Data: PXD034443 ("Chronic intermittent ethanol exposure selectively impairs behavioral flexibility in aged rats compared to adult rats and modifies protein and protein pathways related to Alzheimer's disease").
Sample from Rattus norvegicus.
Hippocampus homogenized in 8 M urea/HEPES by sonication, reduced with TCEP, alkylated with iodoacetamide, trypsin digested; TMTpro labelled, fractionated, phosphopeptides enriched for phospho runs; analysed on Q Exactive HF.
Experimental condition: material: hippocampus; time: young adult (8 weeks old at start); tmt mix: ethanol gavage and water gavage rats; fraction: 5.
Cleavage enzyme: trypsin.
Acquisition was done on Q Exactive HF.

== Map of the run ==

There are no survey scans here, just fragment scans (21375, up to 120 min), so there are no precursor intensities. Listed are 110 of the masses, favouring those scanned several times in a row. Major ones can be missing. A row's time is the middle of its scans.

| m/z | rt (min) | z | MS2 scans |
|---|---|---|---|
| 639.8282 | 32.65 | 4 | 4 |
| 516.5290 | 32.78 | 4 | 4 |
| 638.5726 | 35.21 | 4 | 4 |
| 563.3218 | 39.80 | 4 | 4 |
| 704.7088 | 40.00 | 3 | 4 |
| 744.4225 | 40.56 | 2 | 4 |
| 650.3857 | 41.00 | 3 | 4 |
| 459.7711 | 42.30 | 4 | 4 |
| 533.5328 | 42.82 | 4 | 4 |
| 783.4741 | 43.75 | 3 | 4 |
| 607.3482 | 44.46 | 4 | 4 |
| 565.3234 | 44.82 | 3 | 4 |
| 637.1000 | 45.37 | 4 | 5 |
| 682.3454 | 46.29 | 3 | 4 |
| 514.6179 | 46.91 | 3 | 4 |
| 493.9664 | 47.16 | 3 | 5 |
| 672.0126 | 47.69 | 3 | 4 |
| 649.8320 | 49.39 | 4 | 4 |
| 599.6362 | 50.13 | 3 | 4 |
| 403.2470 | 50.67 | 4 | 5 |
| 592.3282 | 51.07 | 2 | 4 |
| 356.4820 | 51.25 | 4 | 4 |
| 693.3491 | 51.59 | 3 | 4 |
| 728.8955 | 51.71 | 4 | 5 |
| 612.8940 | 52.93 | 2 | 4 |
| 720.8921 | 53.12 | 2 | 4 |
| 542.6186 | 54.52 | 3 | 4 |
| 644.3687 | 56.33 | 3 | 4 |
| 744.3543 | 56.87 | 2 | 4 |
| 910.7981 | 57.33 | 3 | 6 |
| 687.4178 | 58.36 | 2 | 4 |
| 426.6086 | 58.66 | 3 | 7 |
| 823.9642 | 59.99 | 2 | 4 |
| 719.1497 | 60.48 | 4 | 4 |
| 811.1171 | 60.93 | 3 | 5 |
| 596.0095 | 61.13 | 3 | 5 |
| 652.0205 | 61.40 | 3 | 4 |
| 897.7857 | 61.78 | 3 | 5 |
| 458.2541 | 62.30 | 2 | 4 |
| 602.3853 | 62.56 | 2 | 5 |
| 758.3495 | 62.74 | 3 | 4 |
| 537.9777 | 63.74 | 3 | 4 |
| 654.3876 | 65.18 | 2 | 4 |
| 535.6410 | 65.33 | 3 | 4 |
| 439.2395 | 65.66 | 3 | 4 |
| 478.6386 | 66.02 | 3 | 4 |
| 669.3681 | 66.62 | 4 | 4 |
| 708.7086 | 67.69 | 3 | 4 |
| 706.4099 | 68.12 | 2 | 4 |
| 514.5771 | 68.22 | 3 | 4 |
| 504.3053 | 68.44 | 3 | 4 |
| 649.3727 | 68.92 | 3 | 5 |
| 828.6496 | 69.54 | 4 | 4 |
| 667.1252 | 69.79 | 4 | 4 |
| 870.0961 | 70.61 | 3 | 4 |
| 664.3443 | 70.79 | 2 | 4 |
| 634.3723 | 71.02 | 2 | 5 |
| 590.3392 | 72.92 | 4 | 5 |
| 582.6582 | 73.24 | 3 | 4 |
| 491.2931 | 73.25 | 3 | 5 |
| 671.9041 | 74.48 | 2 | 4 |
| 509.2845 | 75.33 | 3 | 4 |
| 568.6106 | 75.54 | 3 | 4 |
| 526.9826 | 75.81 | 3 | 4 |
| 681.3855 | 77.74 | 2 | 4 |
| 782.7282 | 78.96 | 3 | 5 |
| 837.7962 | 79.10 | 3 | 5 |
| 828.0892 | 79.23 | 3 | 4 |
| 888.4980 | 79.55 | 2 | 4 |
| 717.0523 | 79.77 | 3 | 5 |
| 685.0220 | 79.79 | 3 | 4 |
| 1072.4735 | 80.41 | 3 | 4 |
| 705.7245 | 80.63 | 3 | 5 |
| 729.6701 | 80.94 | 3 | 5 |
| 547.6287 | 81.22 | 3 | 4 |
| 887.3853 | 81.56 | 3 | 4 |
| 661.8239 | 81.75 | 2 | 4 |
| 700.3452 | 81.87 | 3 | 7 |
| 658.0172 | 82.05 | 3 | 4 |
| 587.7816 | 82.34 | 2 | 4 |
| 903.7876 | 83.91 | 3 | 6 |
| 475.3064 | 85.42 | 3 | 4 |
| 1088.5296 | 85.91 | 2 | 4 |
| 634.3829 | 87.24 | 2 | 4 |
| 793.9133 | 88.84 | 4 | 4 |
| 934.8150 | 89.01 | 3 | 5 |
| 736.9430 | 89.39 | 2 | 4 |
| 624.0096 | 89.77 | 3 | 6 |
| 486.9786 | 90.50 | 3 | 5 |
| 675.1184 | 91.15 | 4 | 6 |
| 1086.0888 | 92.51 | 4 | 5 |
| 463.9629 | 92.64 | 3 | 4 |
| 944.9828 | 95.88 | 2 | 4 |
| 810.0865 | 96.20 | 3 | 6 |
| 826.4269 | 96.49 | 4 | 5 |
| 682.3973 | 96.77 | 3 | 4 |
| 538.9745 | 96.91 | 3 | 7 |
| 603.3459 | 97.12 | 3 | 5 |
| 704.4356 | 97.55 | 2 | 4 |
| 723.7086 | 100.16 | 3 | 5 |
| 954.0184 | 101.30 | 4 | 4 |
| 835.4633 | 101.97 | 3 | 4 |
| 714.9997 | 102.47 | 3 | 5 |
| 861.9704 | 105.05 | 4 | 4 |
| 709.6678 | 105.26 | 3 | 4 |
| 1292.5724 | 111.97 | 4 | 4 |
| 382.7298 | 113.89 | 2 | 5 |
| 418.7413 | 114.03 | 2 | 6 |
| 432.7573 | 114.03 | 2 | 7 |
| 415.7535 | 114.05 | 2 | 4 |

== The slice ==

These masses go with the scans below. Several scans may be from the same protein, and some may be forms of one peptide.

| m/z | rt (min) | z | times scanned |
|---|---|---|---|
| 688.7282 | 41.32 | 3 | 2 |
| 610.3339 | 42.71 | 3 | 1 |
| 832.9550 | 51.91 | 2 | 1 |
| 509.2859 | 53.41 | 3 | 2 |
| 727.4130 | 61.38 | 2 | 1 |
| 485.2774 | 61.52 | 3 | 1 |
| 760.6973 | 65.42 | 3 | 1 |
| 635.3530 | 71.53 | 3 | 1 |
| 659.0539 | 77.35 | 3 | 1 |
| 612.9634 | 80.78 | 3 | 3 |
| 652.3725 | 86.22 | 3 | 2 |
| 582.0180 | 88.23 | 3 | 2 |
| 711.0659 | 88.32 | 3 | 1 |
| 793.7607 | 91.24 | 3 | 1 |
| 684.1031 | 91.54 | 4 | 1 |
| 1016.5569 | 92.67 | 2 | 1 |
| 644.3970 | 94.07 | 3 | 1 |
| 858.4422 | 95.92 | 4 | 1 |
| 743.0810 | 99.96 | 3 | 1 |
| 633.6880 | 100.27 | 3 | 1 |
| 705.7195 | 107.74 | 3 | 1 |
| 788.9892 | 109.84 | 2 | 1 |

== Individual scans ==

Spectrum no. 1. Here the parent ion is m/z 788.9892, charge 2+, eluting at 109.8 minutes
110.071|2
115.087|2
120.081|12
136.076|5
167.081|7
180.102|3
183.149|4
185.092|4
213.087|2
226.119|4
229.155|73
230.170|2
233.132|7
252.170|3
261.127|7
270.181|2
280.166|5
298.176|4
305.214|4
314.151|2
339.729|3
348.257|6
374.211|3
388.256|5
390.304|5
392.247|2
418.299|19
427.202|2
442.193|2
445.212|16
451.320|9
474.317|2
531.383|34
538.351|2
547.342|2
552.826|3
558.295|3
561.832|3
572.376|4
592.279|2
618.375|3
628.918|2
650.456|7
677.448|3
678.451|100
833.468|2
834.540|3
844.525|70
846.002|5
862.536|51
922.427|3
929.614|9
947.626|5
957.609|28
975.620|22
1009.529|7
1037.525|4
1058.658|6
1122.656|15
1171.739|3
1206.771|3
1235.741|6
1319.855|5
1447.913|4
Peptide: (tmtpro)-IIFPSIM(ox)LLPL (99%)
From: NADH-ubiquinone oxidoreductase chain 4 (Mt-nd4, P05508)
Annotation: 678.45: b3, 229.16: y2, 844.53: b5-H2O, 862.54: b5, 531.38: b2, 957.61: b6-H2O, 975.62: b6, 418.30: b1, 445.21: internal-PSIM(ox), 1122.66: b7, 120.08: imm F, 261.13: internal-IM(ox), 650.46: a3, 167.08: internal-PS-H2O, 233.13: internal-IM(ox)-CO, 1058.66: b7-CH4SO, 1235.74: b8, 947.63: a6, 390.30: a1, 280.17: internal-PSI-H2O, 298.18: internal-PSI, 305.21: whole tag, 185.09: internal-PS, 374.21: internal-IM(ox)L, 1171.74: b8-CH4SO, 558.30: internal-PSIM(ox)L, 834.54: a5

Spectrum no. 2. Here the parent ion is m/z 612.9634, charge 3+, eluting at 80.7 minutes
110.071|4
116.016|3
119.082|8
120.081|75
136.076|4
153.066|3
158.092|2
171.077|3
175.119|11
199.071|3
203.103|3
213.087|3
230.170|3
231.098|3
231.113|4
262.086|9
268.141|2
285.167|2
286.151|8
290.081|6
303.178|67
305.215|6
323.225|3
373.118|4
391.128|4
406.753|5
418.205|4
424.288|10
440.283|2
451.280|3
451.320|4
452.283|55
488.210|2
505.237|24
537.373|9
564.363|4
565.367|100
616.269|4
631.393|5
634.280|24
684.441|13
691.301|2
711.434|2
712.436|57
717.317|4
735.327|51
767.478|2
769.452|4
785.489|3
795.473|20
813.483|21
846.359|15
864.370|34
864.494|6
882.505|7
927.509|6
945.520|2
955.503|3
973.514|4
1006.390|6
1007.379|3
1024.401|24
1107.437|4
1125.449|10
Peptide: (tmtpro)-FLFTC(cam)ETESDQR (99%)
From: Centaurin alpha (Q63629)
Annotation: 565.37: b2, 120.08: imm F, 303.18: y2, 712.44: b3, 452.28: b1, 735.33: y6, 864.37: y7, 1024.40: y8, 505.24: y4, 634.28: y5, 813.48: b4, 795.47: b4-H2O, 846.36: y7-H2O, 684.44: a3, 175.12: y1, 1125.45: y9, 424.29: a1, 262.09: internal-TC(cam), 537.37: a2, 286.15: y2-NH3, 290.08: internal-C(cam)E, 1006.39: y8-H2O, 305.22: whole tag, 717.32: y6-H2O, 616.27: y5-H2O, 391.13: internal-TC(cam)E, 1107.44: y9-H2O, 418.21: y3, 973.51: b5, 373.12: internal-TC(cam)E-H2O, 203.10: internal-ET-CO, 213.09: internal-ET-H2O, 1007.38: y8-NH3, 231.10: internal-ET, 785.49: a4, 955.50: b5-H2O, 285.17: y2-H2O, 945.52: a5, 158.09: y1-NH3, 488.21: y4-NH3

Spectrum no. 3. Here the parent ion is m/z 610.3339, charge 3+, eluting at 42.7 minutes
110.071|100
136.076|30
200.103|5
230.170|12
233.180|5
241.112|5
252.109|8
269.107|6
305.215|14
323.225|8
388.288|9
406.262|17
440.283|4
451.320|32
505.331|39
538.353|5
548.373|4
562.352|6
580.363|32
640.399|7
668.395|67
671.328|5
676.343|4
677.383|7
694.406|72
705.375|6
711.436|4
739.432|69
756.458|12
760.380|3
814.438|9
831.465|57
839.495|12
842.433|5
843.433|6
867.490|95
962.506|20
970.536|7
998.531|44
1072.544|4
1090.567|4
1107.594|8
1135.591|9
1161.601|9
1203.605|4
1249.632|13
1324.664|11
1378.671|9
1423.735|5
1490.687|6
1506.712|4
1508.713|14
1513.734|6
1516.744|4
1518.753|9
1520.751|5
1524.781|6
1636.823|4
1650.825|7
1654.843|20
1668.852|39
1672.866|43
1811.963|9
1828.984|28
Peptide: (tmtpro)-TVYAQMHNEK(tmtpro) (99%)
From: Sortilin-related VPS10 domain containing receptor 2 (Sorcs2, D3ZW09)
Annotation: 110.07: imm H, 867.49: b5, 694.41: y3, 739.43: b4, 668.40: b3, 831.47: y4, 998.53: b6, 505.33: b2, 580.36: y2, 451.32: y1, 136.08: imm Y, 1828.98: parent, 962.51: y5, 406.26: b1, 305.22: whole tag, 1249.63: b8, 839.50: a5, 1324.66: y8, 1378.67: b9, 1135.59: b7, 1161.60: y7, 814.44: y4-NH3, 252.11: internal-HN, 1107.59: a7, 677.38: y3-NH3, 970.54: a6, 640.40: a3, 562.35: y2-H2O, 269.11: internal-MH, 200.10: internal-AQ, 241.11: internal-MH-CO, 1423.74: y9, 1072.54: y6-H2O, 1090.57: y6, 711.44: a4

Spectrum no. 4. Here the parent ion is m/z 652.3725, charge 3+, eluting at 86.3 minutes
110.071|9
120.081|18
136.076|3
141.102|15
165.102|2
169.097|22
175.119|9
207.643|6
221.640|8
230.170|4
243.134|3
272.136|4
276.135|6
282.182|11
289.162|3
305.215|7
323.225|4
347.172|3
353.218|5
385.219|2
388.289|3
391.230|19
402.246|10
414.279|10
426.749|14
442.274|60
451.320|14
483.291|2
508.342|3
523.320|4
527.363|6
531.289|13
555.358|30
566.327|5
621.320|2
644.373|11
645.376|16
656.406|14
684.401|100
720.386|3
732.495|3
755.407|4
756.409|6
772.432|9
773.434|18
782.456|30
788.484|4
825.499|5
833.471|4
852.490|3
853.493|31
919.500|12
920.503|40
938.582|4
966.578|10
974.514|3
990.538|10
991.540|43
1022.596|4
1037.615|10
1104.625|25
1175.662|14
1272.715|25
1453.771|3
Peptide: (tmtpro)-HLEPALAFQLELNR (99%)
From: Acetyl-CoA carboxylase 1 (Acaca, P11497)
Annotation: 684.40: b3, 442.27: b1, 555.36: b2, 169.10: internal-PA, 391.23: b4^2, 120.08: imm F, 141.10: internal-PA-CO, 426.75: b5^2, 656.41: a3, 531.29: y4, 919.50: y7, 282.18: internal-PAL, 644.37: y5, 414.28: a1, 990.54: y8, 402.25: y3, 110.07: imm H, 772.43: y6, 175.12: y1, 221.64: b1^2, 305.22: whole tag, 527.36: a2, 276.14: internal-FQ, 353.22: internal-PALA, 272.14: y2-NH3, 755.41: y6-NH3, 852.49: b5, 289.16: y2, 347.17: internal-AFQ, 243.13: internal-LE, 483.29: b6^2, 385.22: y3-NH3

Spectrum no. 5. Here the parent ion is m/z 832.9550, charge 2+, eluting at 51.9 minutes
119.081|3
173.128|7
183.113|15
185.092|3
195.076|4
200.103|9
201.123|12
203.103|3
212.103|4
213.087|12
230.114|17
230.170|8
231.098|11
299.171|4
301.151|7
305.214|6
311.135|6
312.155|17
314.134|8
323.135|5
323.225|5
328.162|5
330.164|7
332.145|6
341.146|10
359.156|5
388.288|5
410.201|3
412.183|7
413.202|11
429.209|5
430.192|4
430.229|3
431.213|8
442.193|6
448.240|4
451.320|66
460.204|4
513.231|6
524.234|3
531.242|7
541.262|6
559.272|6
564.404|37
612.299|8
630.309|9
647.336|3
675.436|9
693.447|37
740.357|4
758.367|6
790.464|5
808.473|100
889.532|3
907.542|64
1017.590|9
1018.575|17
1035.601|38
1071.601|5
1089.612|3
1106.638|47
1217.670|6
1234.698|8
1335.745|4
Peptide: VTETQAQVDELK(tmtpro) (99%)
From: Vesicle-associated membrane protein 7 (Vamp7, Q9JHW5)
Annotation: 808.47: y4, 451.32: y1, 907.54: y5, 1106.64: y7, 1035.60: y6, 564.40: y2, 693.45: y3, 230.11: internal-TQ, 1018.58: y6-NH3, 312.16: b3-H2O, 183.11: b2-H2O, 201.12: b2, 213.09: internal-TE-H2O, 231.10: internal-TE, 413.20: b4-H2O, 341.15: internal-ETQ-H2O, 675.44: y3-H2O, 630.31: b6, 200.10: internal-QA, 1017.59: y6-H2O, 431.21: b4, 1234.70: y8, 612.30: b6-H2O, 314.13: internal-TET-H2O, 301.15: internal-TQA, 173.13: a2, 330.16: b3, 559.27: b5, 1217.67: y8-NH3, 305.21: whole tag, 758.37: b7, 332.15: internal-TET, 541.26: b5-H2O, 328.16: internal-QAQ, 359.16: internal-ETQ, 429.21: internal-TQAQ, 790.46: y4-H2O, 740.36: b7-H2O, 460.20: internal-TETQ, 430.19: internal-ETQA, 212.10: internal-TQ-H2O, 299.17: internal-AQV, 1335.75: y9, 203.10: internal-TE-CO, 1089.61: y7-NH3, 889.53: y5-H2O

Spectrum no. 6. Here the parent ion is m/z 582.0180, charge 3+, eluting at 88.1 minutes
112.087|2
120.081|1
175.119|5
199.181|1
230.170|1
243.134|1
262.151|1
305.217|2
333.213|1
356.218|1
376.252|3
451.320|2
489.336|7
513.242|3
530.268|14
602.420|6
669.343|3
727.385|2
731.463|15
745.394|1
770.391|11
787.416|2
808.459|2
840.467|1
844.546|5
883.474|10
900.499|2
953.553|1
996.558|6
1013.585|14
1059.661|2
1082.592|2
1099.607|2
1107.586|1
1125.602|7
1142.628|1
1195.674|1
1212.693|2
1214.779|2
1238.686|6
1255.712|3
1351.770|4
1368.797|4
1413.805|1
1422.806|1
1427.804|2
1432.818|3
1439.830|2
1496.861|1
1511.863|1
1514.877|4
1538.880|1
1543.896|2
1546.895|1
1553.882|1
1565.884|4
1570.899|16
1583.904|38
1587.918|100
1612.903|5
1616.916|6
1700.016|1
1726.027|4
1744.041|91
Peptide: (tmtpro)-ALLELLTRPGNSR (99%)
From: Centaurin alpha (Q63629)
Annotation: 1744.04: parent, 731.46: b4, 1013.59: y9, 530.27: y5, 770.39: y7-NH3, 883.47: y8-NH3, 1125.60: y10-NH3, 489.34: b2, 1238.69: y11-NH3, 602.42: b3, 996.56: y9-NH3, 844.55: b5, 175.12: y1, 1368.80: y12, 1351.77: y12-NH3, 376.25: b1, 669.34: y6-NH3, 1255.71: y11, 513.24: y5-NH3, 1214.78: b8, 900.50: y8, 305.22: whole tag, 112.09: imm R-NH3, 787.42: y7, 1142.63: y10, 356.22: internal-LLE, 262.15: y2

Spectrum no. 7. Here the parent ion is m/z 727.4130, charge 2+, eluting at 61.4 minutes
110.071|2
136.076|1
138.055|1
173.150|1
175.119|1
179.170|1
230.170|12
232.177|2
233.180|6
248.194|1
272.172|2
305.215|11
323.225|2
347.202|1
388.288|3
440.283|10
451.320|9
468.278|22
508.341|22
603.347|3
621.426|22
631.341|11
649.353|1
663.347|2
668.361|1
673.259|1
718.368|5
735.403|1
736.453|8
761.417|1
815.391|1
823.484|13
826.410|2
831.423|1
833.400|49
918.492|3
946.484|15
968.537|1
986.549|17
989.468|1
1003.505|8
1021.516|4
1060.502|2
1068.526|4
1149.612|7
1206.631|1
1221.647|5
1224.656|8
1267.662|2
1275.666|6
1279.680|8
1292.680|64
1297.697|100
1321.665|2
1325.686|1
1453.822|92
Peptide: (tmtpro)-YYSDIGK(tmtpro) (99%)
From: Plexin-A4 (Plxna4, D3ZES7)
Annotation: 1453.82: parent, 833.40: b4, 508.34: y2, 468.28: b1, 621.43: y3, 986.55: y6, 946.48: b5, 823.48: y5, 631.34: b2, 305.22: whole tag, 440.28: a1, 451.32: y1, 736.45: y4, 1003.51: b6, 718.37: b3, 603.35: a2, 918.49: a5, 815.39: b4-H2O, 968.54: y6-H2O, 136.08: imm Y

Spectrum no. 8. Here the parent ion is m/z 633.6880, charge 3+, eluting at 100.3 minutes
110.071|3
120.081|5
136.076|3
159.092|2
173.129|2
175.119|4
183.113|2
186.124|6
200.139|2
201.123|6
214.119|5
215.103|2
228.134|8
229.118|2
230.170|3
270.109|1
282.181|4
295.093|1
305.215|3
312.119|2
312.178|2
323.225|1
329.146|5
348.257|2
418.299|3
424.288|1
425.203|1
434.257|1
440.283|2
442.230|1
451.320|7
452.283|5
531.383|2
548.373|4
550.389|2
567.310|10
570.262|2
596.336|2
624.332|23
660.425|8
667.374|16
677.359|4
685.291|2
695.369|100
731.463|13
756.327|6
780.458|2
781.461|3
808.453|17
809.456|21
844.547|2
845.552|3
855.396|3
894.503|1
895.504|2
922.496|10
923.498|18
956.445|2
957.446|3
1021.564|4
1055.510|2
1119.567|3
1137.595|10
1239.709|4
Peptide: (tmtpro)-LLEALVTVADEEHR (90%)
From: HEAT repeat containing 5A (Heatr5a, A0ABK0LG41)
Annotation: 731.46: b4, 660.43: b3, 756.33: y6, 175.12: y1, 305.22: whole tag, 418.30: b1, 110.07: imm H, 855.40: y7, 844.55: b5, 956.45: y8, 531.38: b2, 570.26: y4, 685.29: y5, 1055.51: y9, 312.18: y2

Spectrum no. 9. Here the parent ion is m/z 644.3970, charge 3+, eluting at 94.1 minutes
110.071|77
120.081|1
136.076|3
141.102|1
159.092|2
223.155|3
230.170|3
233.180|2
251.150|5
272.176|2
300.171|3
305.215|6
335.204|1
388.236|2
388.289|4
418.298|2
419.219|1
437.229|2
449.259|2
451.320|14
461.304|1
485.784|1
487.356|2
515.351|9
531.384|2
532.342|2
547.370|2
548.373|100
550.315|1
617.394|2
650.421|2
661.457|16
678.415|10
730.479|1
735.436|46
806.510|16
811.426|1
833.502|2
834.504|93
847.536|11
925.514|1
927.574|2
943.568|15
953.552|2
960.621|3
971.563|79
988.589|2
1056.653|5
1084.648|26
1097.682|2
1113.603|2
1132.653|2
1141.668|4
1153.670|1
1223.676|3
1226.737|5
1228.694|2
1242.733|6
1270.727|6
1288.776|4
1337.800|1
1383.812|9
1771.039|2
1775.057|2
Peptide: (tmtpro)-PLYGVHLWLPK(tmtpro) (99%)
From: NADH-ubiquinone oxidoreductase chain 4 (Mt-nd4, P05508)
Annotation: 548.37: y2, 834.50: b5, 971.56: b6, 110.07: imm H, 735.44: b4, 1084.65: b7, 661.46: y3, 806.51: a5, 943.57: a6, 451.32: y1, 847.54: y4, 678.42: b3, 1383.81: b9, 515.35: b2, 1270.73: b8, 305.22: whole tag, 1242.73: a8, 1056.65: a7, 251.15: internal-HL, 136.08: imm Y, 223.16: internal-HL-CO, 960.62: y5, 300.17: internal-LW, 487.36: a2, 272.18: internal-LW-CO, 1097.68: y6, 953.55: b6-H2O, 437.23: internal-HLW, 159.09: imm W, 650.42: a3, 550.32: internal-HLWL

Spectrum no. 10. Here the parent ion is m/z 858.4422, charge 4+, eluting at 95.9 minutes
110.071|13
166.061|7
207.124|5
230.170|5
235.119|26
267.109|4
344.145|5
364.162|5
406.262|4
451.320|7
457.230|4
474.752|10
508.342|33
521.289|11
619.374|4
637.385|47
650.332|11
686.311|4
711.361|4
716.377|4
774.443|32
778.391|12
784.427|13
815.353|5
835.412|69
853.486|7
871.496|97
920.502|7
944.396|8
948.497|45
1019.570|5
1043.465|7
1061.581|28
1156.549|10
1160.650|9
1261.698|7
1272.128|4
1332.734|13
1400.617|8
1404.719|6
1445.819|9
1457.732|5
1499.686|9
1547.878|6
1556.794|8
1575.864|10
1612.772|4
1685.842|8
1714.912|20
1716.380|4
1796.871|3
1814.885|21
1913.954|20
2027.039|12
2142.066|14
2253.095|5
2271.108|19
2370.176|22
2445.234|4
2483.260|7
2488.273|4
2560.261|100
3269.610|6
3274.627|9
Peptide: (tmtpro)-TDEQGLIVEDLVEEVGREEDPHEGK(tmtpro) (99%)
From: Ras GTPase-activating protein 1 (Rasa1, P50904)
Annotation: 2560.26: b20, 871.50: y5, 835.41: b5, 637.39: y3, 948.50: b6, 508.34: y2, 774.44: y4, 1061.58: b7, 235.12: internal-PH, 2370.18: y18, 1814.89: y13, 1913.95: y14, 2271.11: y17, 2142.07: y16, 110.07: imm H, 2027.04: y15, 778.39: b4, 521.29: b2, 650.33: b3, 1160.65: b8, 1685.84: y12, 1556.79: y11, 2483.26: y19, 853.49: y5-H2O, 920.50: a6, 451.32: y1, 1404.72: b10, 1457.73: y10, 207.12: internal-PH-CO, 344.15: internal-VED, 364.16: internal-PHE, 2253.10: y17-H2O, 619.37: y3-H2O, 2445.23: b19, 1272.13: b20-NH3^2, 457.23: internal-IVED, 406.26: b1, 267.11: internal-HE, 1796.87: y13-H2O

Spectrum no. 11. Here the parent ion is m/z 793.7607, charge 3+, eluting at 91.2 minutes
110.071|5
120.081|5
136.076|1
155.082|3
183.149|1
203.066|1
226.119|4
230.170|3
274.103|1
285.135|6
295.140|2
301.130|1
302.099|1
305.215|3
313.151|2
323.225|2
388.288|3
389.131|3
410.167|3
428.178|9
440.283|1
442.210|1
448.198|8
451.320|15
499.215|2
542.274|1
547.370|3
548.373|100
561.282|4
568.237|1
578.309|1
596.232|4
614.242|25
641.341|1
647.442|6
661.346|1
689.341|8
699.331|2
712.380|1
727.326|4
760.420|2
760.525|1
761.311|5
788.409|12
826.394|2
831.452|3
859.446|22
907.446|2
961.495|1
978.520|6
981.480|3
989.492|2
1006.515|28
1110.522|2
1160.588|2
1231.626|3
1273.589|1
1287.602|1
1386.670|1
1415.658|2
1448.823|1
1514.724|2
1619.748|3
Peptide: FHYLQVAFPGASDADLVPK(tmtpro) (99%)
From: Centaurin alpha (Q63629)
Annotation: 548.37: y2, 1006.52: b8, 859.45: b7, 451.32: y1, 788.41: b6, 428.18: internal-PGASD, 689.34: b5, 448.20: b3, 647.44: y3, 285.14: b2, 978.52: a8, 110.07: imm H, 120.08: imm F, 561.28: b4, 226.12: internal-PGA, 155.08: internal-PG, 1619.75: b15, 305.22: whole tag, 1231.63: b11, 389.13: internal-SDAD, 831.45: a7, 499.22: internal-PGASDA, 313.15: internal-PGAS, 989.49: b8-NH3, 907.45: b17-H2O^2, 1160.59: b10, 203.07: internal-SD, 274.10: internal-ASD, 302.10: internal-DAD, 301.13: internal-HY, 661.35: a5, 542.27: internal-HYLQ, 136.08: imm Y, 760.53: y4

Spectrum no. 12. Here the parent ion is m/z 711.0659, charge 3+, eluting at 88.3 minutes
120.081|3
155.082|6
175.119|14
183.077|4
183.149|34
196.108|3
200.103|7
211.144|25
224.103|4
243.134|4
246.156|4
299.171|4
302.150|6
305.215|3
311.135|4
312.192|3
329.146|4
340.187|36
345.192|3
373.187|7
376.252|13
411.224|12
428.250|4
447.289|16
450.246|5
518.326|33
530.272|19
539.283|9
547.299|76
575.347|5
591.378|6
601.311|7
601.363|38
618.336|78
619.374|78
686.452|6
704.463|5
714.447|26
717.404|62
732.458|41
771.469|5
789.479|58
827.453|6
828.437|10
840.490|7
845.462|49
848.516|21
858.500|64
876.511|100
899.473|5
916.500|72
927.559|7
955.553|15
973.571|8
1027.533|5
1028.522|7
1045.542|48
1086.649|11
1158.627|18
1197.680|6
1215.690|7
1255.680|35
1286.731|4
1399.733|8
Peptide: (tmtpro)-AAATLGSPLEAQVAPGFAR (99%)
From: Brain-enriched guanylate kinase-associated protein (Begain, O88881)
Annotation: 876.51: b7, 618.34: y6, 619.37: b4, 547.30: y5, 916.50: y9, 858.50: b7-H2O, 717.40: y7, 789.48: b6, 845.46: y8, 1045.54: y10, 732.46: b5, 601.36: b4-H2O, 340.19: internal-PLE, 1255.68: y12, 183.15: internal-PL-CO, 518.33: b3, 714.45: b5-H2O, 211.14: internal-PL, 848.52: a7, 530.27: y5-NH3, 1158.63: y11, 447.29: b2, 955.55: b8-H2O, 175.12: y1, 376.25: b1, 411.22: internal-PLEA, 1086.65: b9, 828.44: y8-NH3, 539.28: internal-PLEAQ, 1399.73: y14, 973.57: b8, 200.10: internal-AQ, 373.19: internal-APGF, 1215.69: b10, 601.31: y6-NH3, 1028.52: y10-NH3, 302.15: internal-PGF, 1197.68: b10-H2O, 155.08: internal-PG, 591.38: a4, 450.25: y4, 899.47: y9-NH3, 771.47: b6-H2O, 704.46: a5, 1027.53: y10-H2O, 246.16: y2, 311.14: internal-EAQ-H2O, 299.17: internal-AQV, 1286.73: b11, 329.15: internal-EAQ, 243.13: internal-LE, 120.08: imm F, 305.22: whole tag

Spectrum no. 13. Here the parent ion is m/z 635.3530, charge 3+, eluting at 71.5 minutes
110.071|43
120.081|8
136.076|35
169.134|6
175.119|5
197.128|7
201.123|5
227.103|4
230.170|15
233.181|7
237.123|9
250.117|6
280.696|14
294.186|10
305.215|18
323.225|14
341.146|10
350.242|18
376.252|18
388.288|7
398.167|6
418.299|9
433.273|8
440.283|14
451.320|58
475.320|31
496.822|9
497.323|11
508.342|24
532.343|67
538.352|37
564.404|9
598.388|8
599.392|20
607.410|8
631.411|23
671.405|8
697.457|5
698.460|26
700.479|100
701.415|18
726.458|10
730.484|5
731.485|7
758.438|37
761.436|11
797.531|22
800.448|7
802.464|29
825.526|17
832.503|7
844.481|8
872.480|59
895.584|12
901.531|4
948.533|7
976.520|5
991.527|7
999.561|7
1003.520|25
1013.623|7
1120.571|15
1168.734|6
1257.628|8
Peptide: (tmtpro)-AVGPENMVTYSK(tmtpro) (99%)
From: OX-2 membrane glycoprotein (Cd200, P04218)
Annotation: 532.34: b3, 872.48: b6, 451.32: y1, 758.44: b5, 538.35: y2, 136.08: imm Y, 475.32: b2, 802.46: y4, 1003.52: b7, 376.25: b1, 701.42: y3, 305.22: whole tag, 341.15: internal-PEN, 844.48: a6, 398.17: internal-GPEN, 901.53: y5

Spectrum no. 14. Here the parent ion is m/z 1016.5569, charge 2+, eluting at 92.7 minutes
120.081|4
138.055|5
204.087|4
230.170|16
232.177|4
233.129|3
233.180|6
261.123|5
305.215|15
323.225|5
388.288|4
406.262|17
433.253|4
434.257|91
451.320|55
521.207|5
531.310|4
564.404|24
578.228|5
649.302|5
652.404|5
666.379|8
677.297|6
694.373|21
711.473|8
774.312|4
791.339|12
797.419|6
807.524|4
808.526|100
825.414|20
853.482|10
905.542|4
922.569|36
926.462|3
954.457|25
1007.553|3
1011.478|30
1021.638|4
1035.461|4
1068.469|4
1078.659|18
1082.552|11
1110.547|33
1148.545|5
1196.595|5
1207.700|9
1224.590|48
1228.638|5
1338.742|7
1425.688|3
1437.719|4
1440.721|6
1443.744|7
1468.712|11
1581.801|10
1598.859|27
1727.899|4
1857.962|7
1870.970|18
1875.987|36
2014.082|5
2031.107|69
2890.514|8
Peptide: (tmtpro)-EPYMEGVNPFIK(tmtpro) (99%)
From: Ras GTPase-activating protein 1 (Rasa1, P50904)
Annotation: 808.53: y4, 434.26: b1, 451.32: y1, 1224.59: b8, 922.57: y5, 1110.55: b7, 1011.48: b6, 1598.86: y11, 954.46: b5, 564.40: y2, 694.37: b3, 825.41: b4, 1078.66: y7, 406.26: a1, 305.22: whole tag, 1082.55: a7, 1468.71: b10, 1581.80: b11, 1207.70: y8, 666.38: a3, 711.47: y3, 1338.74: y9, 1440.72: a10, 677.30: internal-PYMEGV, 797.42: a4, 1196.60: a8, 521.21: internal-PYME, 578.23: internal-PYMEG, 261.12: internal-PY, 905.54: y5-NH3, 1021.64: y6, 531.31: b2, 120.08: imm F, 233.13: internal-PY-CO, 1007.55: parent-H2O^2, 926.46: a5

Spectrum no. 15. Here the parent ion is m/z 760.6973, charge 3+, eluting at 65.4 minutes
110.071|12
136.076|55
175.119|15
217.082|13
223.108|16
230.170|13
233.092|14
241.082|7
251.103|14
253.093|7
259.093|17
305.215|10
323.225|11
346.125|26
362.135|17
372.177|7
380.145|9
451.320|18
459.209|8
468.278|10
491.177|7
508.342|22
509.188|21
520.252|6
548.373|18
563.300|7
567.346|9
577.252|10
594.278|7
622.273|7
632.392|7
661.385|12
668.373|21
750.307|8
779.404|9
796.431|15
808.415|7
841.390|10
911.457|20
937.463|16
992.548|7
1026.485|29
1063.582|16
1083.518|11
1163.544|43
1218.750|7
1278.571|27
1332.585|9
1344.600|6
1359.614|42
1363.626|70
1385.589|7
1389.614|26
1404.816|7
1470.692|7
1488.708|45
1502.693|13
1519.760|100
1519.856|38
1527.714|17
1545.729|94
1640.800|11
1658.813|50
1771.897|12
Peptide: YSEEILGPLDHDDQC(cam)GK(tmtpro) (99%)
From: Plexin-A4 (Plxna4, D3ZES7)
Annotation: 1545.73: y11, 136.08: imm Y, 1658.81: y12, 1488.71: y10, 1163.54: y7, 1026.49: y6, 1278.57: y8, 346.13: internal-SEE, 508.34: y2, 509.19: b4, 668.37: y3, 911.46: y5, 451.32: y1, 259.09: internal-EE, 1527.71: y11-H2O, 362.14: b3-H2O, 223.11: a2, 796.43: y4, 251.10: b2, 233.09: b2-H2O, 217.08: internal-SE, 110.07: imm H, 1771.90: y13, 1640.80: y12-H2O, 305.22: whole tag, 380.15: b3, 779.40: y4-NH3, 459.21: internal-SEEI, 1470.69: y10-H2O, 491.18: b4-H2O, 622.27: b5, 253.09: internal-DH, 372.18: internal-EEI, 594.28: a5, 241.08: internal-EE-H2O

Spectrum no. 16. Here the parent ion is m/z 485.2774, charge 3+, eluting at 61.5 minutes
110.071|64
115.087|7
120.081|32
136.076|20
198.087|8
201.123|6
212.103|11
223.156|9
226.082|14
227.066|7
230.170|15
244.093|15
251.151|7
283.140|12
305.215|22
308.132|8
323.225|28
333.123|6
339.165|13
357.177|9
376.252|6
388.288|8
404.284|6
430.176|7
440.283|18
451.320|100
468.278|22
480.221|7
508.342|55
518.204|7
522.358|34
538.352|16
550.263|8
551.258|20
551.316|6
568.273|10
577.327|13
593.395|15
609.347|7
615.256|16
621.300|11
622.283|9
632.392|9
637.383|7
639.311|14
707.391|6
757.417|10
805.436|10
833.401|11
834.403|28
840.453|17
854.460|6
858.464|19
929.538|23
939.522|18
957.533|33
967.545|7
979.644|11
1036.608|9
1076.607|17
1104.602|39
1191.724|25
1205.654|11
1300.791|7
The same neutral mass as scan 7, in a different charge state and at about the same time. The peaks in common include scan 7's b1, b4, y1 and y2.
Peptide: (tmtpro)-YYSDIGK(tmtpro) (95%)
From: Plexin-A4 (Plxna4, D3ZES7)
Annotation: 451.32: y1, 508.34: y2, 468.28: b1, 305.22: whole tag, 136.08: imm Y, 440.28: a1, 833.40: b4

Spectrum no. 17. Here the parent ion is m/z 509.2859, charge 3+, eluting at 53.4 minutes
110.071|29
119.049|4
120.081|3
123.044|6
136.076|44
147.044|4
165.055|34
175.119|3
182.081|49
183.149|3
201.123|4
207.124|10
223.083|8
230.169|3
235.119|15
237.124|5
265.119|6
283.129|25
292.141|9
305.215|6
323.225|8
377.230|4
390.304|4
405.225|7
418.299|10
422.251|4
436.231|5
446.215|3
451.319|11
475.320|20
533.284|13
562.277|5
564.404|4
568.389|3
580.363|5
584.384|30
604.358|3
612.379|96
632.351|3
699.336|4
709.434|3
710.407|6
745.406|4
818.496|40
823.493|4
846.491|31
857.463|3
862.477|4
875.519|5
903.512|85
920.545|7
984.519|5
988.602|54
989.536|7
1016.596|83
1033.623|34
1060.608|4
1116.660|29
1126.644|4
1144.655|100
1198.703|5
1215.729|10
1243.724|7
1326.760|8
Peptide: (tmtpro)-IGHPHGLQVTY (99%)
From: Centaurin alpha (Q63629)
Annotation: 1144.66: b8, 612.38: b3, 903.51: b6, 1016.60: b7, 988.60: a7, 182.08: y1, 136.08: imm Y, 818.50: a5, 846.49: b5, 584.38: a3, 110.07: imm H, 1116.66: a8, 283.13: y2, 475.32: b2, 235.12: internal-HP, 533.28: internal-PHGLQ, 1215.73: a9, 418.30: b1, 207.12: internal-HP-CO, 292.14: internal-GHP, 1326.76: b10-H2O, 405.23: internal-PHGL, 1243.72: b9, 265.12: y2-H2O, 305.22: whole tag, 436.23: internal-HGLQ, 875.52: a6, 201.12: internal-VT, 390.30: a1, 1126.64: b8-H2O, 709.43: b4, 632.35: internal-PHGLQV

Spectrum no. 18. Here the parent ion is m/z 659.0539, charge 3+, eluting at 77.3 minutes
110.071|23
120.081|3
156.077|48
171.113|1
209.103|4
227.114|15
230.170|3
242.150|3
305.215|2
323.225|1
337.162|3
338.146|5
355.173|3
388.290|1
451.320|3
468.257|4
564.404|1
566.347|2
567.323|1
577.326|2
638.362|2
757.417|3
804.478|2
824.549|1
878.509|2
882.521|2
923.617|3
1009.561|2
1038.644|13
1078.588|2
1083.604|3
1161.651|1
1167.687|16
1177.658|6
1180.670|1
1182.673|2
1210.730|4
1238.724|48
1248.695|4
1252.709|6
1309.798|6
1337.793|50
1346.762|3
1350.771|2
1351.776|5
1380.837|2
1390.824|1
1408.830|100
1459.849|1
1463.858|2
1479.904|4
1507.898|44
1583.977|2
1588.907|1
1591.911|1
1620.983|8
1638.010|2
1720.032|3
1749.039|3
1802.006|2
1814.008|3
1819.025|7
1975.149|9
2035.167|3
Peptide: no reliable match

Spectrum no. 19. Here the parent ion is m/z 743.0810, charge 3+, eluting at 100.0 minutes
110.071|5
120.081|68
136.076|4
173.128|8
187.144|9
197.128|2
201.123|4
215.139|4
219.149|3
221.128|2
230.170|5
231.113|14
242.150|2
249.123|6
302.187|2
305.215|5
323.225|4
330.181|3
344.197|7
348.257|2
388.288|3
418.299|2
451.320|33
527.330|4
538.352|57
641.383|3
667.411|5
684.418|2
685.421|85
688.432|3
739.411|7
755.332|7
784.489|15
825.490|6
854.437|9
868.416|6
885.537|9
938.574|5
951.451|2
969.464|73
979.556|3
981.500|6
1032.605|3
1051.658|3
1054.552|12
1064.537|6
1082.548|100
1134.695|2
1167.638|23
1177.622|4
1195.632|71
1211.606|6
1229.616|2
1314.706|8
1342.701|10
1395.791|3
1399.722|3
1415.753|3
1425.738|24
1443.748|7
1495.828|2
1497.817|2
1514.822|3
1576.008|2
Peptide: TLGVRPDDDLLFTVFSK(tmtpro) (99%)
From: Plexin-A4 (Plxna4, D3ZES7)
Annotation: 1082.55: b10, 685.42: y3, 969.46: b9, 1195.63: b11, 120.08: imm F, 538.35: y2, 451.32: y1, 1425.74: b13-H2O, 1167.64: a11, 784.49: y4, 231.11: internal-FT-H2O, 1054.55: a10, 1342.70: b12, 885.54: y5, 854.44: b8, 187.14: a2, 173.13: internal-TV-CO, 1314.71: a12, 739.41: b7, 1443.75: b13, 1064.54: b10-H2O, 249.12: internal-FT, 667.41: y3-H2O, 305.22: whole tag, 215.14: b2, 201.12: internal-TV, 527.33: b5, 1177.62: b11-H2O, 1032.61: y6, 1415.75: a13, 951.45: b9-H2O, 197.13: b2-H2O, 221.13: internal-FT-CO

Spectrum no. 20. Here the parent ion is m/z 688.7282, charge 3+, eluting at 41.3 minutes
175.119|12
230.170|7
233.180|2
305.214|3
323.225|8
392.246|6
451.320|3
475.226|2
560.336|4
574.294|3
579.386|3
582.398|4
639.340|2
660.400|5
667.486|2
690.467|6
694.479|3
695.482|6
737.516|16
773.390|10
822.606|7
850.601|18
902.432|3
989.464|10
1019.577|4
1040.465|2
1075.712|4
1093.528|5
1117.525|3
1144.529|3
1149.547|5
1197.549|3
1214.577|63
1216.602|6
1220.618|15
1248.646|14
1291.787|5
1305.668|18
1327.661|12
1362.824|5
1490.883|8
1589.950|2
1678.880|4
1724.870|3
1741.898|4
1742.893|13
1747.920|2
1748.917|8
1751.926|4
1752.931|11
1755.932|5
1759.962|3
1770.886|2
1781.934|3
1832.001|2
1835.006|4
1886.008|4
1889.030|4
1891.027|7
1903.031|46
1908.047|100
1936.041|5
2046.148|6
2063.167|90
Peptide: (tmtpro)-K(tmtpro)IPQSEAQVQGDR (99%)
From: FERM and PDZ domain-containing protein 4 (Frmpd3, A0A8I5ZZJ0)
Annotation: 1214.58: y11, 850.60: b2, 737.52: b1, 175.12: y1, 1327.66: y12, 989.46: y9, 773.39: y7, 1490.88: b8, 822.61: a2, 1291.79: b6, 1362.82: b7, 1075.71: b4, 305.21: whole tag, 1117.53: y10, 902.43: y8, 1197.55: y11-NH3, 574.29: y5, 1589.95: b9, 475.23: y4

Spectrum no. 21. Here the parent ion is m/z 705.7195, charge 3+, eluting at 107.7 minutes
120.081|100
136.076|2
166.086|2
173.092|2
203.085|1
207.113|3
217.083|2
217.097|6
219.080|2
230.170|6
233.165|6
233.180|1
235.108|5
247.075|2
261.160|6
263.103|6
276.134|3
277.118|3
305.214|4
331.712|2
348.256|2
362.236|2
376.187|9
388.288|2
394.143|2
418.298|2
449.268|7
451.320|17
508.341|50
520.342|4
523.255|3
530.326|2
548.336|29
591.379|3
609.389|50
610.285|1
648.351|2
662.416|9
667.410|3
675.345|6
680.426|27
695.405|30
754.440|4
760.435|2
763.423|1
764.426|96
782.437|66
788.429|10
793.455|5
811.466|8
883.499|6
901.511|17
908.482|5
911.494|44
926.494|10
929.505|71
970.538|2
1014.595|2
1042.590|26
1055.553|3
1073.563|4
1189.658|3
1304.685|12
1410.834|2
Peptide: (tmtpro)-GSVFSFLFDMATGK(tmtpro) (99%)
From: WD repeat domain 13 (Wdr13, G3V6Q3)
Annotation: 120.08: imm F, 764.43: b5-H2O, 929.51: b6, 782.44: b5, 609.39: y3, 508.34: y2, 911.49: b6-H2O, 695.41: b4, 548.34: b3, 680.43: y4, 1042.59: b7, 451.32: y1, 901.51: a6, 1304.69: b9, 926.49: y6, 376.19: internal-LFD, 662.42: y4-H2O, 811.47: y5, 449.27: b2, 263.10: internal-FD, 217.10: internal-FS-H2O, 233.17: internal-FL-CO, 261.16: internal-FL, 793.46: y5-H2O, 908.48: y6-H2O, 235.11: internal-FS, 305.21: whole tag, 1073.56: y7, 754.44: a5, 520.34: a3, 667.41: a4, 523.26: internal-FLFD, 207.11: internal-FS-CO, 1189.66: b8, 1055.55: y7-H2O, 591.38: y3-H2O, 331.71: y4-H2O^2, 173.09: internal-AT, 1014.60: a7, 530.33: b3-H2O, 219.08: internal-DM-CO, 362.24: b1, 247.08: internal-DM, 394.14: internal-FDM, 203.09: internal-MA

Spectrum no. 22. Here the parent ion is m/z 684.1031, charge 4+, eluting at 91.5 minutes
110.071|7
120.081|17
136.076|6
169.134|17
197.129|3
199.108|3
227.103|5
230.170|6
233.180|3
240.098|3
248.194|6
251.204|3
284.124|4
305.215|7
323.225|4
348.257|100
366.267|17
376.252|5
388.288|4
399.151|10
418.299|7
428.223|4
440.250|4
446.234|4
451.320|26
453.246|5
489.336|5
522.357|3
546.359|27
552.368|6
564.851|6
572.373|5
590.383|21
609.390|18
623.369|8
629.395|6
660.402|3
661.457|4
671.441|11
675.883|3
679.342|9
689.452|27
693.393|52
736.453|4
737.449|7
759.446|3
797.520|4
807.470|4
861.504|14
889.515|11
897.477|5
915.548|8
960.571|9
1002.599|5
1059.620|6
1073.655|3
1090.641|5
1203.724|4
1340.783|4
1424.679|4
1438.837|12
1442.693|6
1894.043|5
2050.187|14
Peptide: (tmtpro)-LQM(ox)PVLGMTPADDFC(cam)QGTK(tmtpro) (99%)
From: Dihydropyrimidinase-related protein 4 (Dpysl4, Q62951)
Annotation: 693.39: b3, 546.36: b2, 451.32: y1, 609.39: y3, 120.08: imm F, 889.52: b5, 399.15: internal-PADD, 418.30: b1, 737.45: y4, 305.22: whole tag, 552.37: y2, 1059.62: b7, 1442.69: y10, 629.40: b3-CH4SO, 1002.60: b6, 897.48: y5, 284.12: internal-PAD, 1424.68: y10-H2O

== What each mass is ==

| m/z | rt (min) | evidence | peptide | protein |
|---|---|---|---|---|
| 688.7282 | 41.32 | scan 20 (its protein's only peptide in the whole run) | (tmtpro)-K(tmtpro)IPQSEAQVQGDR | Frmpd3 (rests on one peptide) |
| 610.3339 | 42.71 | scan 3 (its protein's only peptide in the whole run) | (tmtpro)-TVYAQMHNEK(tmtpro) | Sorcs2 (rests on one peptide) |
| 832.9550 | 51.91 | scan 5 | VTETQAQVDELK(tmtpro) | Vamp7 |
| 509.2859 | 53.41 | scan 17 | (tmtpro)-IGHPHGLQVTY | Centaurin alpha (Q63629) |
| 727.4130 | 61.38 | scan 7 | (tmtpro)-YYSDIGK(tmtpro) | Plxna4 |
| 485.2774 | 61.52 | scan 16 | (tmtpro)-YYSDIGK(tmtpro) | Plxna4 |
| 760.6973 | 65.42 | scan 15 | YSEEILGPLDHDDQC(cam)GK(tmtpro) | Plxna4 |
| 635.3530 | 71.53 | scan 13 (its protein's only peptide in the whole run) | (tmtpro)-AVGPENMVTYSK(tmtpro) | Cd200 (rests on one peptide) |
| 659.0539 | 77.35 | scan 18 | unassigned | - |
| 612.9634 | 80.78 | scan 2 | (tmtpro)-FLFTC(cam)ETESDQR | Centaurin alpha (Q63629) |
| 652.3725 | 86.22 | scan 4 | (tmtpro)-HLEPALAFQLELNR | Acaca |
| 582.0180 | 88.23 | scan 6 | (tmtpro)-ALLELLTRPGNSR | Centaurin alpha (Q63629) |
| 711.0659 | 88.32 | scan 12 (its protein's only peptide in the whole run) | (tmtpro)-AAATLGSPLEAQVAPGFAR | Begain (rests on one peptide) |
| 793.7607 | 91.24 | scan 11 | FHYLQVAFPGASDADLVPK(tmtpro) | Centaurin alpha (Q63629) |
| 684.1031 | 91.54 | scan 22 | (tmtpro)-LQM(ox)PVLGMTPADDFC(cam)QGTK(tmtpro) | Dpysl4 |
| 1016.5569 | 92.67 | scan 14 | (tmtpro)-EPYMEGVNPFIK(tmtpro) | Rasa1 |
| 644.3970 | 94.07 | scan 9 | (tmtpro)-PLYGVHLWLPK(tmtpro) | Mt-nd4 |
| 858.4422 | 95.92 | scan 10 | (tmtpro)-TDEQGLIVEDLVEEVGREEDPHEGK(tmtpro) | Rasa1 |
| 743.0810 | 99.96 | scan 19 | TLGVRPDDDLLFTVFSK(tmtpro) | Plxna4 |
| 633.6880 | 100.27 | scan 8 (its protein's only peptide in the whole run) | (tmtpro)-LLEALVTVADEEHR | Heatr5a (rests on one peptide) |
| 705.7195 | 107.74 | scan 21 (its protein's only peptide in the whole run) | (tmtpro)-GSVFSFLFDMATGK(tmtpro) | Wdr13 (rests on one peptide) |
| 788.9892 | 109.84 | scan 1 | (tmtpro)-IIFPSIM(ox)LLPL | Mt-nd4 |

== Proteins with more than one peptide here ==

- Scans 1 and 9: 2 peptides of NADH-ubiquinone oxidoreductase chain 4 (Mt-nd4, P05508). These scans cover residues 4-14 and 208-218 of its 459 residues.
- Scans 2, 6, 11 and 17: 4 peptides of Centaurin alpha (Q63629). These scans cover residues 8-20, 191-201, 232-250 and 336-347 of its 419 residues.
- Scans 7, 15, 16 and 19: 3 peptides of Plexin-A4 (Plxna4, D3ZES7). These scans cover residues 324-340, 1813-1819 and 1859-1875 of its 1893 residues.
- Scans 10 and 14: 2 peptides of Ras GTPase-activating protein 1 (Rasa1, P50904). These scans cover residues 316-340 and 941-952 of its 1038 residues.